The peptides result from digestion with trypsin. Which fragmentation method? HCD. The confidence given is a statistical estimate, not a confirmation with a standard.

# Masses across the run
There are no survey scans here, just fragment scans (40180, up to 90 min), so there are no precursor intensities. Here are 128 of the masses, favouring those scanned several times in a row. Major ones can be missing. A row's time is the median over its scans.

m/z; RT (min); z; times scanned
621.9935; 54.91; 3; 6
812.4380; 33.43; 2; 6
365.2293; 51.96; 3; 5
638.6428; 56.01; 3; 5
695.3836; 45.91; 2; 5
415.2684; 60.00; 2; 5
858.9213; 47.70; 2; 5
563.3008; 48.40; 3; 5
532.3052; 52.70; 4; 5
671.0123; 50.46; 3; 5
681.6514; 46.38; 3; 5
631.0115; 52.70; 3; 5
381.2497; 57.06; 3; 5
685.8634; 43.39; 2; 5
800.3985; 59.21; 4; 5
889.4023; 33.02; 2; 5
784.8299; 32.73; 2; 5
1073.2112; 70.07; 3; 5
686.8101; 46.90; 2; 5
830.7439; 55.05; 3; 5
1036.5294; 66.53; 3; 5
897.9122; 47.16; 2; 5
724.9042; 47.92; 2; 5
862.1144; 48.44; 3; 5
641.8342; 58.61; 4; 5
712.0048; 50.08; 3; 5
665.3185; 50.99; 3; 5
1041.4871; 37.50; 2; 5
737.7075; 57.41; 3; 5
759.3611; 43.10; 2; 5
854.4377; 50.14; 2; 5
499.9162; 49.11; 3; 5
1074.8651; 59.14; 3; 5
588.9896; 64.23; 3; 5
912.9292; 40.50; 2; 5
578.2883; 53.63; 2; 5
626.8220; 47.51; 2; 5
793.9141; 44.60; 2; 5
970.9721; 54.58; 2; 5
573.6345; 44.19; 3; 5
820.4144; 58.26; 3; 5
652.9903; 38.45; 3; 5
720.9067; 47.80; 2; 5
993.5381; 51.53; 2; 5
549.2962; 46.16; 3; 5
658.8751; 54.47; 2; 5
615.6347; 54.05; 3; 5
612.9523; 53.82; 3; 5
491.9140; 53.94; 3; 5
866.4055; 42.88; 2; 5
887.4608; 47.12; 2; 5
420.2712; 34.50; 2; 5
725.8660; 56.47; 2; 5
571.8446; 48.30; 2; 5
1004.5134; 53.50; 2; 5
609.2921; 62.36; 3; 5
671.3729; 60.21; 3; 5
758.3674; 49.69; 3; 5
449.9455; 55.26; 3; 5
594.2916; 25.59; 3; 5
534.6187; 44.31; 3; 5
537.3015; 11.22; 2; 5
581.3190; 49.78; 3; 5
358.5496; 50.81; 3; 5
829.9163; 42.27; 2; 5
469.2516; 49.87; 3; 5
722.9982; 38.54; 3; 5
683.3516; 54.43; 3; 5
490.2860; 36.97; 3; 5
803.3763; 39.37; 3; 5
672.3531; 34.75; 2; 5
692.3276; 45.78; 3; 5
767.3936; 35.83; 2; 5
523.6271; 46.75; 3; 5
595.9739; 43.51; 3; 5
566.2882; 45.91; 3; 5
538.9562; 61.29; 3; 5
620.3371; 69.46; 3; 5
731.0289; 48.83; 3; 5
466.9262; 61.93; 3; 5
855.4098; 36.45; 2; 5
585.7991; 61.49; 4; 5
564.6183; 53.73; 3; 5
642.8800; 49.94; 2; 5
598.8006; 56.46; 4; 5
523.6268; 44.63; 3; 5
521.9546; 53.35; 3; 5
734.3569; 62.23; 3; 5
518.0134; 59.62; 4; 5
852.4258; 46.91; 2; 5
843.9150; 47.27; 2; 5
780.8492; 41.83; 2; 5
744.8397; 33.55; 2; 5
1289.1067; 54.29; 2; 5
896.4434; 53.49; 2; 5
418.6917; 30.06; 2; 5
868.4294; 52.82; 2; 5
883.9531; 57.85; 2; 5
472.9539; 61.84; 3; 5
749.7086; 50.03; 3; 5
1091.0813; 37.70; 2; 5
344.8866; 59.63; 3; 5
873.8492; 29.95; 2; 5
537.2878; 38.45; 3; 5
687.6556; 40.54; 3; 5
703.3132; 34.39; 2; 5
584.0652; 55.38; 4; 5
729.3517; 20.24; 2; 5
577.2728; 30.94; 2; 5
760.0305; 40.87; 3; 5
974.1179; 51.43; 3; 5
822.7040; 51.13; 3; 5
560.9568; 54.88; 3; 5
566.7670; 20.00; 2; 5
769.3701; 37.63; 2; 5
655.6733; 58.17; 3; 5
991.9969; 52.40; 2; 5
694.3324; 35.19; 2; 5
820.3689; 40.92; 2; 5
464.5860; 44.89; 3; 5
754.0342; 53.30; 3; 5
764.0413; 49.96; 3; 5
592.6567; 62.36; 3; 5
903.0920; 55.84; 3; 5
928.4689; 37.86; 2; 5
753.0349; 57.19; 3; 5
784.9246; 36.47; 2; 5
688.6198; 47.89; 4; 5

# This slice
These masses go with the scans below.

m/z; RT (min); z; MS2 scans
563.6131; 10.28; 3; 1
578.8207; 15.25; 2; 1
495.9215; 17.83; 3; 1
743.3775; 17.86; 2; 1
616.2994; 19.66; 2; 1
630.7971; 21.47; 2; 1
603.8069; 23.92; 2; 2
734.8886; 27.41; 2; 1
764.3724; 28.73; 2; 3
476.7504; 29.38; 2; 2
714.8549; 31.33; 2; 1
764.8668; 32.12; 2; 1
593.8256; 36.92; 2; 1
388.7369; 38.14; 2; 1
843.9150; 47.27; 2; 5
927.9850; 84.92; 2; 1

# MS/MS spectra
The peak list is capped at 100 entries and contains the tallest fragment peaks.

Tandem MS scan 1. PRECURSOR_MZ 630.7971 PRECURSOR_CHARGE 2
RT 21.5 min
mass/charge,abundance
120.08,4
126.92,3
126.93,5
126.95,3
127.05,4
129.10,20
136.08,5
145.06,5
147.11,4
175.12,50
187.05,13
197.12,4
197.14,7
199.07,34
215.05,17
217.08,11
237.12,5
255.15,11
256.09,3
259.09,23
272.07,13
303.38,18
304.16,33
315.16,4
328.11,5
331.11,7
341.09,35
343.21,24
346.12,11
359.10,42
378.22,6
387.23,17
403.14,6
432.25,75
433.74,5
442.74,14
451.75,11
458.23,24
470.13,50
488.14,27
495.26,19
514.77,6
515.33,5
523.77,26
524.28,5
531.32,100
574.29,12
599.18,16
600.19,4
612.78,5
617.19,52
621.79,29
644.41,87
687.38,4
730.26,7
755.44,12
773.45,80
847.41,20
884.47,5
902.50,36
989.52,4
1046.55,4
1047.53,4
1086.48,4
Fragment matches: 127.05 is int. GS-H2O; 145.06 is int. GS; 175.12 is y1; 187.05 is a2; 199.07 is int. SE-H2O; 215.05 is b2; 217.08 is int. SE; 259.09 is int. EE; 272.07 is b3; 304.16 is y2; 328.11 is int. SEE-H2O; 331.11 is a4; 341.09 is b4-H2O; 346.12 is int. SEE; 359.10 is b4; 378.22 is y6-H2O^2; 387.23 is y6^2; 403.14 is int. GSEE; 432.25 is y3; 442.74 is y7-H2O^2; 451.75 is y7^2; 470.13 is b5-H2O; 488.14 is b5; 495.26 is y8^2; 514.77 is y9-H2O^2; 523.77 is y9^2; 531.32 is y4; 599.18 is b6-H2O; 617.19 is b6; 621.79 is parent-H2O^2; 644.41 is y5; 730.26 is b7; 755.44 is y6-H2O; 773.45 is y6; 884.47 is y7-H2O; 902.50 is y7; 989.52 is y8; 1046.55 is y9; 1086.48 is b10
Proposed peptide: C(pyrocam)AGSEEIVKER - more likely than not, 75%

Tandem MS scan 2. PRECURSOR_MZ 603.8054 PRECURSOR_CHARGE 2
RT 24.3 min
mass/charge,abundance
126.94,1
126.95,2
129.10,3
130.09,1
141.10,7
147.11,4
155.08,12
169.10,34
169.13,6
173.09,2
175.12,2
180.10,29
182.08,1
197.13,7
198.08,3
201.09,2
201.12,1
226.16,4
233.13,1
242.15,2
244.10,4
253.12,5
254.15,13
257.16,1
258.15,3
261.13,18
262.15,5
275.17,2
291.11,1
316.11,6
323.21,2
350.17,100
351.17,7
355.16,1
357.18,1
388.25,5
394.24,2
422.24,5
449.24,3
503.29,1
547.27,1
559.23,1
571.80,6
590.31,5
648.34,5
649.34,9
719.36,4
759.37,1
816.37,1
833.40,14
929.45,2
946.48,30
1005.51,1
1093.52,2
Fragment matches: 129.10 is y1-H2O; 130.09 is y1-NH3; 147.11 is y1; 197.13 is b2-CH4SO; 233.13 is a2; 257.16 is y2-H2O; 258.15 is y2-NH3; 261.13 is b2; 275.17 is y2; 357.18 is int. LNE; 388.25 is y3; 503.29 is y4; 547.27 is y9^2; 571.80 is parent-CH4SO^2; 590.31 is y5; 719.36 is y6; 816.37 is y7-NH3; 833.40 is y7; 929.45 is y8-NH3; 946.48 is y8; 1093.52 is y9
Proposed peptide: LM(ox)LNESDLQK - almost certain, 99%

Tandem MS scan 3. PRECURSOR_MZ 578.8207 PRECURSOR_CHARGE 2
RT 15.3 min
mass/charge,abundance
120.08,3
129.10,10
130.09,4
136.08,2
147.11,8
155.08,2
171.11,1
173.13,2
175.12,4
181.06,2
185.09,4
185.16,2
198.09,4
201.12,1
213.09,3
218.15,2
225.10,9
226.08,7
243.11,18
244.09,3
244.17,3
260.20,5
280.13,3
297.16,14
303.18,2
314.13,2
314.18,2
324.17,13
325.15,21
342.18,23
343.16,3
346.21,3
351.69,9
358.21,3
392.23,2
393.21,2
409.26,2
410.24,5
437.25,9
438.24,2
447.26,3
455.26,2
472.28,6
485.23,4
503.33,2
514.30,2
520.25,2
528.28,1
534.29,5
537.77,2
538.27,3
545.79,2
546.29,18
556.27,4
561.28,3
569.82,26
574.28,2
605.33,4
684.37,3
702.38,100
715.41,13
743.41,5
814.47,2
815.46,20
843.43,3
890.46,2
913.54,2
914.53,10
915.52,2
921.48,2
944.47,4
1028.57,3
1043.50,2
Fragment matches: 129.10 is y1-H2O; 130.09 is y1-NH3; 147.11 is y1; 201.12 is y2-NH3; 218.15 is y2; 225.10 is b2-H2O; 226.08 is b2-NH3; 243.11 is b2; 314.18 is a3; 324.17 is b3-H2O; 325.15 is b3-NH3; 342.18 is b3; 346.21 is y4; 351.69 is y8^2; 437.25 is b4-H2O; 447.26 is y5; 455.26 is b4; 485.23 is int. PASTGA; 534.29 is y6; 569.82 is parent-H2O^2; 605.33 is y7; 684.37 is y8-H2O; 702.38 is y8; 815.46 is y9; 914.53 is y10; 921.48 is b10-H2O; 1028.57 is y11
Proposed peptide: QNVIPASTGAAK - almost certain, 99%

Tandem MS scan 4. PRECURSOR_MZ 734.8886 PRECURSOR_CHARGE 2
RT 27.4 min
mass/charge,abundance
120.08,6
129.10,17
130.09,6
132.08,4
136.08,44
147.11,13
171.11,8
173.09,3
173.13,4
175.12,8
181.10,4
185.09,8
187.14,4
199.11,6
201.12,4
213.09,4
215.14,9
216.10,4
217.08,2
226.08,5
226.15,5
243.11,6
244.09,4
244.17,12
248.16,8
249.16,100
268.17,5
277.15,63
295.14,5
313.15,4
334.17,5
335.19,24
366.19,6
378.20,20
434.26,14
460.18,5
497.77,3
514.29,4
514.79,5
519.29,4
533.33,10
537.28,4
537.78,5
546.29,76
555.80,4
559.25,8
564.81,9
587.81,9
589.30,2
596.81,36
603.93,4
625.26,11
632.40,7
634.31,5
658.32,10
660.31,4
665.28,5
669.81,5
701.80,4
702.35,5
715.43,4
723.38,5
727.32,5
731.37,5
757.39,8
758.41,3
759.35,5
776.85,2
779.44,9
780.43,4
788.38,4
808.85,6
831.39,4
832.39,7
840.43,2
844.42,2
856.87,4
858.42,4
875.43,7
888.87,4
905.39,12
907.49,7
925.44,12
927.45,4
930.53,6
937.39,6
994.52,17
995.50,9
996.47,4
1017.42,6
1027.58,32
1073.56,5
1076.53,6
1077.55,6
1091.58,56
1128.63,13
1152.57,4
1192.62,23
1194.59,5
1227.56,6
Fragment matches: 129.10 is y1-H2O; 130.09 is y1-NH3; 136.08 is Y immonium; 147.11 is y1; 171.11 is int. TP-CO; 181.10 is int. TP-H2O; 185.09 is int. PS; 187.14 is int. IT-CO; 199.11 is int. TP; 215.14 is int. IT; 216.10 is int. SQ; 248.16 is y2; 249.16 is a2; 277.15 is b2; 295.14 is int. PSQ-H2O; 313.15 is int. PSQ; 335.19 is y3; 378.20 is b3; 434.26 is y4; 460.18 is int. PSQM(ox); 497.77 is y9^2; 514.29 is y10-CH4SO^2; 514.79 is y10-CH4SO^2+i; 533.33 is y5; 537.28 is y10-H2O^2; 537.78 is y10-NH3^2; 546.29 is y10^2; 559.25 is int. PSQM(ox)V; 564.81 is y11-CH4SO^2; 587.81 is y11-H2O^2; 596.81 is y11^2; 632.40 is y6; 658.32 is int. PSQM(ox)VV; 715.43 is y7-CH4SO; 779.44 is y7; 907.49 is y8; 930.53 is y9-CH4SO; 994.52 is y9; 1027.58 is y10-CH4SO; 1073.56 is y10-H2O; 1091.58 is y10; 1128.63 is y11-CH4SO; 1192.62 is y11
Proposed peptide: YITPSQM(ox)VVVSTK - almost certain, 99%

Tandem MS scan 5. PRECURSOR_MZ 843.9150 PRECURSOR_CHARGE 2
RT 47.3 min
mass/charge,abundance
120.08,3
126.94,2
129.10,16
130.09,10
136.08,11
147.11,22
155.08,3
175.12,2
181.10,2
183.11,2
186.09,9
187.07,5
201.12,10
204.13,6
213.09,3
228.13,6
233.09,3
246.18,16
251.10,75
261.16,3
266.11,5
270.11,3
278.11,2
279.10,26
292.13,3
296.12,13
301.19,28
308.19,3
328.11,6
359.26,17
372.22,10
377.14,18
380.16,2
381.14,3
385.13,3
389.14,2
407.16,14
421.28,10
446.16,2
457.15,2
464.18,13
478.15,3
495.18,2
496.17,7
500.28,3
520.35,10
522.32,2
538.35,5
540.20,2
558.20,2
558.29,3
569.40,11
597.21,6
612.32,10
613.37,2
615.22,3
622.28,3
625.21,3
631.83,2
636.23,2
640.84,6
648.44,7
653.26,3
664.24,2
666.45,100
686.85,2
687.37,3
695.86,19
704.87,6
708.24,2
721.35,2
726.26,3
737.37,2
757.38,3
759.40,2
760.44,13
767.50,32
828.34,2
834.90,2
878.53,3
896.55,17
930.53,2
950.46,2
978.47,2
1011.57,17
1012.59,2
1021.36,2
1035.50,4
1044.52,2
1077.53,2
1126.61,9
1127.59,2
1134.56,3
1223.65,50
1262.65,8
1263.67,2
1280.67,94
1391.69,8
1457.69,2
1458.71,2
Fragment matches: 129.10 is y1-H2O; 130.09 is y1-NH3; 136.08 is Y immonium; 147.11 is y1; 155.08 is int. GP; 186.09 is int. QG; 213.09 is int. PD; 246.18 is y2; 251.10 is a2; 270.11 is int. GPD; 279.10 is b2; 292.13 is int. YQ; 308.19 is int. PPL; 328.11 is int. PDD; 359.26 is y3; 385.13 is int. GPDD; 389.14 is b3-H2O; 407.16 is b3; 421.28 is int. PPLL; 446.16 is b4-H2O; 464.18 is b4; 520.35 is int. PPLLV; 569.40 is y5; 612.32 is y11^2; 631.83 is y12-H2O^2; 640.84 is y12^2; 666.45 is y6; 695.86 is y13-H2O^2; 704.87 is y13^2; 767.50 is y7; 834.90 is parent-H2O^2; 878.53 is y8-H2O; 896.55 is y8; 1011.57 is y9; 1021.36 is b9; 1223.65 is y11; 1280.67 is y12; 1391.69 is y13-NH3
Proposed peptide: DYQGPDDETPPLLVK - almost certain, 99%

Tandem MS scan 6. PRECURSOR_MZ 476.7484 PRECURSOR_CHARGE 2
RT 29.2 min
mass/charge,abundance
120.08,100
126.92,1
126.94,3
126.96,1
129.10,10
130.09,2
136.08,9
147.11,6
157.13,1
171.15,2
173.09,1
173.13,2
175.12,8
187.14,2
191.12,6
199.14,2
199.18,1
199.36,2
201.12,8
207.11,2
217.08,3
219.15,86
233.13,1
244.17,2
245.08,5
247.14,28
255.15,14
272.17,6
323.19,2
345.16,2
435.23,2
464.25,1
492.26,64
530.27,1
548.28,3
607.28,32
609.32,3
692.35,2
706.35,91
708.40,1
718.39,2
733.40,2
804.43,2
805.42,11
Fragment matches: 120.08 is F immonium; 136.08 is Y immonium; 171.15 is int. VV-CO; 175.12 is y1; 199.14 is int. VV; 219.15 is a2; 247.14 is b2; 255.15 is y2-NH3; 272.17 is y2; 435.23 is y3; 492.26 is y4; 607.28 is y5; 706.35 is y6; 805.42 is y7
Proposed peptide: FVVDGYPR - almost certain, 99%

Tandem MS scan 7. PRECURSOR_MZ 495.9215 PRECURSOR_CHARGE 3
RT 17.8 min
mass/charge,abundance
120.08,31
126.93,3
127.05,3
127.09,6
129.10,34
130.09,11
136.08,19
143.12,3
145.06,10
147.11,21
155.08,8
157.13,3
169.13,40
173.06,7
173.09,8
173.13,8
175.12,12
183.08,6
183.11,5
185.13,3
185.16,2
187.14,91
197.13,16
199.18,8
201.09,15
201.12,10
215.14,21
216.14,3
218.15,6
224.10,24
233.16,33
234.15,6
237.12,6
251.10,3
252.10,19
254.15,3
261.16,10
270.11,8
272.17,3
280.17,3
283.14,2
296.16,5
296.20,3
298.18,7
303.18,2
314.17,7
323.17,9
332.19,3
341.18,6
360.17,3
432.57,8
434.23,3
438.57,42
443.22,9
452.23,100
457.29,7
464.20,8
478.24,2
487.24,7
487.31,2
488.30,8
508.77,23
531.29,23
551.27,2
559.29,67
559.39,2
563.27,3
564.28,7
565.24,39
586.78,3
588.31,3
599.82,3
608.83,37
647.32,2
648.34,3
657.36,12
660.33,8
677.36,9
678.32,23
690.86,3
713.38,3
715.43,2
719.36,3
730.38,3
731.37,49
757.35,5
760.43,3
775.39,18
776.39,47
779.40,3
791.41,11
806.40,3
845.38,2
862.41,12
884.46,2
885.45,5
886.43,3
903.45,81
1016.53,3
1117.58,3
Fragment matches: 129.10 is y1-H2O; 130.09 is y1-NH3; 145.06 is a2; 147.11 is y1; 173.06 is b2; 216.14 is y2-H2O; 234.15 is y2; 252.10 is b3-H2O; 270.11 is b3; 280.17 is int. PVT-H2O; 298.18 is int. PVT; 438.57 is y12^3; 443.22 is y8-H2O^2; 452.23 is y8^2; 508.77 is y9^2; 559.29 is y10^2; 599.82 is y11-H2O^2; 608.83 is y11^2; 657.36 is y12^2; 660.33 is y6-NH3; 677.36 is y6; 806.40 is y7; 885.45 is y8-H2O; 886.43 is y8-NH3; 903.45 is y8; 1016.53 is y9; 1117.58 is y10
Proposed peptide: DGPVTIPERESASK - almost certain, 99%

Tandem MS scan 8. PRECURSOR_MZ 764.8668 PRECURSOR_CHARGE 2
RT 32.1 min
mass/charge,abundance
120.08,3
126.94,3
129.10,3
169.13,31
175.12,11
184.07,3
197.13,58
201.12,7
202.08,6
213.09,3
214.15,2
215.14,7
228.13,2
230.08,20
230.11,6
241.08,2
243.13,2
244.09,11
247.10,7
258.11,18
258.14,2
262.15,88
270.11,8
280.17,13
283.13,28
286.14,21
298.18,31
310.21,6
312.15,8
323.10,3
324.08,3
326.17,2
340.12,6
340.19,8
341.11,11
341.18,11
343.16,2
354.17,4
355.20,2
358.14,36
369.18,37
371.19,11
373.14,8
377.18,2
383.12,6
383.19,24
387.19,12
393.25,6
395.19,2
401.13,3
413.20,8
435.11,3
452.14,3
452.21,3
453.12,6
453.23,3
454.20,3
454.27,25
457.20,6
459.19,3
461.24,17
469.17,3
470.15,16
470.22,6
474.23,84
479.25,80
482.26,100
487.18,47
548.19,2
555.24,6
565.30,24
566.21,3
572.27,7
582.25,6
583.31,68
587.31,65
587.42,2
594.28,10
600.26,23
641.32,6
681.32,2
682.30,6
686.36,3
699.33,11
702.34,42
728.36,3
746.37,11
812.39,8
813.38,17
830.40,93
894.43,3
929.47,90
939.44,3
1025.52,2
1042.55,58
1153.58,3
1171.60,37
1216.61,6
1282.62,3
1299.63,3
Fragment matches: 175.12 is y1; 202.08 is a2; 213.09 is int. PD; 215.14 is int. EL-CO; 228.13 is int. VQ; 230.08 is b2; 230.11 is int. QE-CO; 243.13 is int. EL; 244.09 is int. DQ; 258.11 is int. QE; 262.15 is y2; 326.17 is int. DLP; 340.12 is b3-H2O; 341.11 is b3-NH3; 343.16 is y6-NH3^2; 358.14 is b3; 371.19 is int. QEL; 373.14 is int. DQE; 377.18 is y3; 413.20 is int. LPDS; 457.20 is y4-NH3; 459.19 is a4; 470.15 is b4-NH3; 474.23 is y4; 487.18 is b4; 572.27 is a5; 582.25 is b5-H2O; 587.31 is y5; 600.26 is b5; 641.32 is y11-H2O^2; 681.32 is b6-H2O; 682.30 is b6-NH3; 699.33 is b6; 702.34 is y6; 812.39 is y7-H2O; 813.38 is y7-NH3; 830.40 is y7; 929.47 is y8; 1025.52 is y9-NH3; 1042.55 is y9; 1153.58 is y10-H2O; 1171.60 is y10; 1282.62 is y11-NH3
Proposed peptide: NDQELVQDLPDSR - almost certain, 99%

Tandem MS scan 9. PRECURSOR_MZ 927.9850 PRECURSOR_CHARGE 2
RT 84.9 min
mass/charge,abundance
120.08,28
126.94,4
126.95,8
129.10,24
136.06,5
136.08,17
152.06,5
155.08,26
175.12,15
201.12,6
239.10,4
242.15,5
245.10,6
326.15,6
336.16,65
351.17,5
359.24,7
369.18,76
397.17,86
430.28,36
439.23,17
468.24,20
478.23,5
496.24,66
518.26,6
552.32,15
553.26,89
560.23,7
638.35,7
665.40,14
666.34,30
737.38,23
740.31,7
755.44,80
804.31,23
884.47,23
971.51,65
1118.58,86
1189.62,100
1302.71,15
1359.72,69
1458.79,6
Fragment matches: no ion series assigned
Proposed peptide: unknown

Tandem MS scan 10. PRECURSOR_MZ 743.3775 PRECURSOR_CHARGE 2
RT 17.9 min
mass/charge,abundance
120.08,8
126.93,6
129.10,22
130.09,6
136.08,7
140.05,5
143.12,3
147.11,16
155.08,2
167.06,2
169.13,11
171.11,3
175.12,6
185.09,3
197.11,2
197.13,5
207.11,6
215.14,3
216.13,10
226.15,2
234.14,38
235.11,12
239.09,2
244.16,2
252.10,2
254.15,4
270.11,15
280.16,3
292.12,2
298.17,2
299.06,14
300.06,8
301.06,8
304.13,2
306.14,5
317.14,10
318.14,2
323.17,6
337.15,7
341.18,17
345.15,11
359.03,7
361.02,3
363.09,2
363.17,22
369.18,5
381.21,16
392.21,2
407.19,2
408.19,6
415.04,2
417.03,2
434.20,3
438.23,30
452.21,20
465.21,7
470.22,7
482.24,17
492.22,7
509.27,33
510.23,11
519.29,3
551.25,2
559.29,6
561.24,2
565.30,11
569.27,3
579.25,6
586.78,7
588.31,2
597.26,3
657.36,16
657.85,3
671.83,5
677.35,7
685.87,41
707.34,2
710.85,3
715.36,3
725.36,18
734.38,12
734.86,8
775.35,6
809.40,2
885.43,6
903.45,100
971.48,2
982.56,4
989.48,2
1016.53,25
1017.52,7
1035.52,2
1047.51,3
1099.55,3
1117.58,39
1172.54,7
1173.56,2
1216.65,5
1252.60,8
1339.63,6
Same neutral mass as scan 7, at another charge and at about the same time. Shared peaks include that scan's y1, y2, y6, y8, y9, y10, y10^2 and y12^2.
Fragment matches: 129.10 is y1-H2O; 130.09 is y1-NH3; 147.11 is y1; 155.08 is int. GP; 169.13 is int. PV-CO; 197.13 is int. PV; 215.14 is int. TI; 216.13 is y2-H2O; 234.14 is y2; 252.10 is b3-H2O; 254.15 is int. GPV; 270.11 is b3; 280.16 is int. PVT-H2O; 298.17 is int. PVT; 341.18 is a4; 369.18 is b4; 392.21 is y4; 452.21 is b5-H2O; 470.22 is b5; 559.29 is y10^2; 565.30 is b6-H2O; 657.36 is y12^2; 677.35 is y6; 685.87 is y13^2; 734.38 is parent-H2O^2; 734.86 is parent-NH3^2; 809.40 is b8; 885.43 is y8-H2O; 903.45 is y8; 1016.53 is y9; 1117.58 is y10; 1216.65 is y11; 1252.60 is b12; 1339.63 is b13
Proposed peptide: DGPVTIPERESASK - highly likely, 90%

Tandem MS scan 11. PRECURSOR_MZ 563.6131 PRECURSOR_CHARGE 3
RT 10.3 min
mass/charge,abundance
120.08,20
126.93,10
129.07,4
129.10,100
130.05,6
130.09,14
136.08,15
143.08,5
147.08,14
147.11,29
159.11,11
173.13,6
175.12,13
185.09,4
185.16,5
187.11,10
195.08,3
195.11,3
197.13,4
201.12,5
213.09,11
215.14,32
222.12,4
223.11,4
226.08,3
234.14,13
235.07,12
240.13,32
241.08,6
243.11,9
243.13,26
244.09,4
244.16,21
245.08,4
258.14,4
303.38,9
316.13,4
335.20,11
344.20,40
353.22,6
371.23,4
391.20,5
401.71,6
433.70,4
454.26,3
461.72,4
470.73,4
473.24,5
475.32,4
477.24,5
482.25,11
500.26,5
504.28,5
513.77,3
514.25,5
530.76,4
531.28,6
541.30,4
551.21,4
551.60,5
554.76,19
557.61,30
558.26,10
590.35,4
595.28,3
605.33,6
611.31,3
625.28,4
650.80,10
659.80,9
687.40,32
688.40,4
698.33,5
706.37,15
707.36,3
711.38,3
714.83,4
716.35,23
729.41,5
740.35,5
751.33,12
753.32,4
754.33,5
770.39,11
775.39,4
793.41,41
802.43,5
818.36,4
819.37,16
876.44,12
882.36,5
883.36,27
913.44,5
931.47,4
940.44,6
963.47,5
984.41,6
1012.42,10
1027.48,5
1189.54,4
Fragment matches: 129.10 is y1-H2O; 130.09 is y1-NH3; 147.11 is y1; 234.14 is y2; 240.13 is b2-H2O; 258.14 is b2; 335.20 is y6-H2O^2; 344.20 is y6^2; 353.22 is b3-H2O; 371.23 is b3; 401.71 is y7^2; 454.26 is int. PDKL; 475.32 is y4; 530.76 is y9^2; 541.30 is int. PDKLS; 557.61 is parent-H2O^3; 590.35 is y5; 595.28 is y10^2; 611.31 is b5-H2O; 650.80 is y11-H2O^2; 659.80 is y11^2; 687.40 is y6; 716.35 is y12^2; 740.35 is b6-H2O; 802.43 is y7; 931.47 is y8; 984.41 is b8-H2O; 1189.54 is y10
Proposed peptide: EKIEEEEDPDKLSK - almost certain, 99%
Probable second peptide in the scan: VSM(ox)STTLM(ox)PK (2+, m/z 563.78): 187.11 is b2; 244.16 is y2; 391.20 is y3; 504.28 is y4; 605.33 is y5; 793.41 is y7; 1027.48 is y9

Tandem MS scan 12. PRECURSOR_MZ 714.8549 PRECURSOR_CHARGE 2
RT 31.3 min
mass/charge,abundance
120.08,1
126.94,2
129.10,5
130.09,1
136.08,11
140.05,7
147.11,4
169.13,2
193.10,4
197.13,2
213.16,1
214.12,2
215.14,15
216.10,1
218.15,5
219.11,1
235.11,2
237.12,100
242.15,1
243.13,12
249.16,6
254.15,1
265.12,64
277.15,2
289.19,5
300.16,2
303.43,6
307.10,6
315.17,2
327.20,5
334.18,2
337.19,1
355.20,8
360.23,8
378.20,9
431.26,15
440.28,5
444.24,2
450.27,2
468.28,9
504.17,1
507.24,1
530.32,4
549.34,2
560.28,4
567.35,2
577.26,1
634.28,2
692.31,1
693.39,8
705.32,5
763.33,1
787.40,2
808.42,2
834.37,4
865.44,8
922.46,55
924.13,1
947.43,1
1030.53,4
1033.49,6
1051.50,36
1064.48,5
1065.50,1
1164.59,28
Fragment matches: 129.10 is y1-H2O; 130.09 is y1-NH3; 136.08 is Y immonium; 147.11 is y1; 214.12 is int. AAA; 215.14 is int. LE-CO; 218.15 is y2; 237.12 is a2; 242.15 is int. VAA; 243.13 is int. LE; 249.16 is int. YL-CO; 265.12 is b2; 277.15 is int. YL; 289.19 is y3; 300.16 is int. LEG; 334.18 is int. YVA; 378.20 is b3; 431.26 is y5; 507.24 is b4; 530.32 is y6; 693.39 is y7; 808.42 is y8; 865.44 is y9; 922.46 is y10; 1033.49 is y11-H2O; 1051.50 is y11; 1164.59 is y12
Proposed peptide: TYLEGGDYVAAAAK - almost certain, 99%

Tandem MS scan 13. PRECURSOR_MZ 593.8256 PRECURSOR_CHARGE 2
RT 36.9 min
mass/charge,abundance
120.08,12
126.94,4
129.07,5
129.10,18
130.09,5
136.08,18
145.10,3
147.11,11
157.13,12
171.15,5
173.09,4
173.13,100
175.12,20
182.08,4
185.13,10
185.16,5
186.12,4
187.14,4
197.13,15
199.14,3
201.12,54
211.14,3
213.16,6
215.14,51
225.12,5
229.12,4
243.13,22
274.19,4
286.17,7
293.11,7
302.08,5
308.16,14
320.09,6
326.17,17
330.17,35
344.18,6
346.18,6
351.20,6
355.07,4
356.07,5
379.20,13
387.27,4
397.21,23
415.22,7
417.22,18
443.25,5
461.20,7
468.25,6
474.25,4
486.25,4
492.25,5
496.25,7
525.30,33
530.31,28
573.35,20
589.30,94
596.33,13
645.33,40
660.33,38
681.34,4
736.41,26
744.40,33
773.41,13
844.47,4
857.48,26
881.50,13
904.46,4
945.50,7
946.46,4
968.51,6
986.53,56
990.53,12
Fragment matches: 173.13 is a2; 175.12 is y1; 201.12 is b2; 330.17 is b3; 346.18 is y3; 417.22 is y4; 443.25 is b4; 530.31 is y5; 645.33 is y6; 744.40 is y7; 857.48 is y8; 968.51 is y9-H2O; 986.53 is y9
Proposed peptide: TVELVDIAGNR - almost certain, 99%
Probable second peptide in the scan: EITALAPPTM(ox)K (2+, m/z 594.32): 147.11 is y1; 243.13 is b2; 344.18 is b3; 415.22 is b4; 492.25 is y4; 589.30 is y5; 660.33 is y6

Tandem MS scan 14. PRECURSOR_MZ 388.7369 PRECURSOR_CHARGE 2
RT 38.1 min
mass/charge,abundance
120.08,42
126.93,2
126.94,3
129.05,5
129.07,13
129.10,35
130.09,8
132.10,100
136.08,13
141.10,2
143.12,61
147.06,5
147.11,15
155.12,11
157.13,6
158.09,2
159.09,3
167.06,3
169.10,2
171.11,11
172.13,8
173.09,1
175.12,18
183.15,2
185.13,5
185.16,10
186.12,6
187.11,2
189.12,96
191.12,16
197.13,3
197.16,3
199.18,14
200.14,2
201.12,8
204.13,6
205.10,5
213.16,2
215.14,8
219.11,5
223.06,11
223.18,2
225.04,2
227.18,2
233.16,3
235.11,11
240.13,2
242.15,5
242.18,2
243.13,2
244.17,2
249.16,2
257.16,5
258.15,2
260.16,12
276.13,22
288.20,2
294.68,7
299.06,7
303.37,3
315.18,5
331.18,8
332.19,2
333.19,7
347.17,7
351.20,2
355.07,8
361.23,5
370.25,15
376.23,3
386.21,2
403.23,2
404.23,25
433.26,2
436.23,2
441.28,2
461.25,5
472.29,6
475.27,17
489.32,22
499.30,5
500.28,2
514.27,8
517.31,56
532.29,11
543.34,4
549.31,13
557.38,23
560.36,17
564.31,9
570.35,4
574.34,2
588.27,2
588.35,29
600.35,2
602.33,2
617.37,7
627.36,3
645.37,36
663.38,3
Fragment matches: 120.08 is F immonium; 129.07 is int. AG; 132.10 is y1; 157.13 is int. AI-CO; 169.10 is b2-NH3; 171.11 is y2-H2O; 185.13 is int. AI; 186.12 is b2; 189.12 is y2; 191.12 is int. FA-CO; 205.10 is int. GF; 219.11 is int. FA; 242.15 is y3-H2O; 260.16 is y3; 276.13 is int. GFA; 294.68 is b6^2; 315.18 is b3-H2O; 333.19 is b3; 376.23 is a4; 386.21 is b4-H2O; 403.23 is int. FAIA; 404.23 is b4; 489.32 is a5; 499.30 is b5-H2O; 517.31 is b5; 560.36 is a6; 570.35 is b6-H2O; 588.35 is b6; 617.37 is a7; 627.36 is b7-H2O; 645.37 is b7
Proposed peptide: KGFAIAGL - almost certain, 99%

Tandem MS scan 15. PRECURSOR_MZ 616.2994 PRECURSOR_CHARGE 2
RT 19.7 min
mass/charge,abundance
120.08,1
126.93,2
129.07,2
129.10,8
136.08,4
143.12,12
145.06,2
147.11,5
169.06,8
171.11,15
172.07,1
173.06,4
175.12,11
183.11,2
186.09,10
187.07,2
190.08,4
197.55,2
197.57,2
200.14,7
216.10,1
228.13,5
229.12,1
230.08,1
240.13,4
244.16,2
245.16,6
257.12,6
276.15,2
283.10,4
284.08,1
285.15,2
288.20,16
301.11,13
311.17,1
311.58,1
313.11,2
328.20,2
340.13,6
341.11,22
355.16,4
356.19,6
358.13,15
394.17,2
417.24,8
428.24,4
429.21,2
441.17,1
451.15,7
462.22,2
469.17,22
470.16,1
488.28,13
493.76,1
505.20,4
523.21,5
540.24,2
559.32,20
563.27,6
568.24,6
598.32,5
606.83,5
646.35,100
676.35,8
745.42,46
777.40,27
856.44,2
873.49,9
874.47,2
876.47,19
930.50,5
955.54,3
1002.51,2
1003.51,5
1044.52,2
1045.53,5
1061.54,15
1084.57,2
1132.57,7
Fragment matches: no ion series assigned
Proposed peptide: no reliable match

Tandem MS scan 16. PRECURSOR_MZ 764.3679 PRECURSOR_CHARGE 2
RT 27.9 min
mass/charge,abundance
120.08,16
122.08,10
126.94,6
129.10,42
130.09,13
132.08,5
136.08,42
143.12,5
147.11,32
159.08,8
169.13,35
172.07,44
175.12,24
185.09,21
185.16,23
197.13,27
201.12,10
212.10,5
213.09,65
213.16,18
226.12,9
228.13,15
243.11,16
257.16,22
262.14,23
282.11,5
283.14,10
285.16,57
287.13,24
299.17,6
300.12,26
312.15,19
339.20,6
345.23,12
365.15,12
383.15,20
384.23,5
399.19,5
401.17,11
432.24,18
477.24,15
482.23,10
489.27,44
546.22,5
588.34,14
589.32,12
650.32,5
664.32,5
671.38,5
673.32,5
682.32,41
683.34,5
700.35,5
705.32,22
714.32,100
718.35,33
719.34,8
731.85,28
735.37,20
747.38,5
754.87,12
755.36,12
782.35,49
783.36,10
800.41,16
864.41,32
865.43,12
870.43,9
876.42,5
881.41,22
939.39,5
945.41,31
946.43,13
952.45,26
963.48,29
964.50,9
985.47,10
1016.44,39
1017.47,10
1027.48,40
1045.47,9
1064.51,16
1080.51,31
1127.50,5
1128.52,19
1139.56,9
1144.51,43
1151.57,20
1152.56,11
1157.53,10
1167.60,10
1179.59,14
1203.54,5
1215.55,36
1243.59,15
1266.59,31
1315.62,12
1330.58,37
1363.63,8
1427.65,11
Fragment matches: 136.08 is Y immonium; 172.07 is b2; 175.12 is y1; 257.16 is a3; 285.16 is b3; 299.17 is int. VQA; 384.23 is b4; 718.35 is y6-CH4SO; 755.36 is parent-H2O^2; 782.35 is y6; 881.41 is y7-CH4SO; 945.41 is y7; 952.45 is y8-CH4SO; 1016.44 is y8; 1080.51 is y9-CH4SO; 1144.51 is y9
Proposed peptide: GNIVQAYPAM(ox)EYR - almost certain, 99%

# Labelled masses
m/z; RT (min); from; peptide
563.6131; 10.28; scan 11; EKIEEEEDPDKLSK
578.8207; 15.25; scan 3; QNVIPASTGAAK
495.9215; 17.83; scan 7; DGPVTIPERESASK
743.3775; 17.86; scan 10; DGPVTIPERESASK
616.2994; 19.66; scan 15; not assigned
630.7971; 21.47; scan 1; C(pyrocam)AGSEEIVKER (uncertain)
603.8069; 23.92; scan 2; LM(ox)LNESDLQK
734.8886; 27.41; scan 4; YITPSQM(ox)VVVSTK
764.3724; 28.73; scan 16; GNIVQAYPAM(ox)EYR
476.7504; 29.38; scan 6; FVVDGYPR
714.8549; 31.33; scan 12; TYLEGGDYVAAAAK
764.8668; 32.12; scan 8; NDQELVQDLPDSR
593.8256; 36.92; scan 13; TVELVDIAGNR
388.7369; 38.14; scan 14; KGFAIAGL
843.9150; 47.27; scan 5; DYQGPDDETPPLLVK
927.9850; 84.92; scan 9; not assigned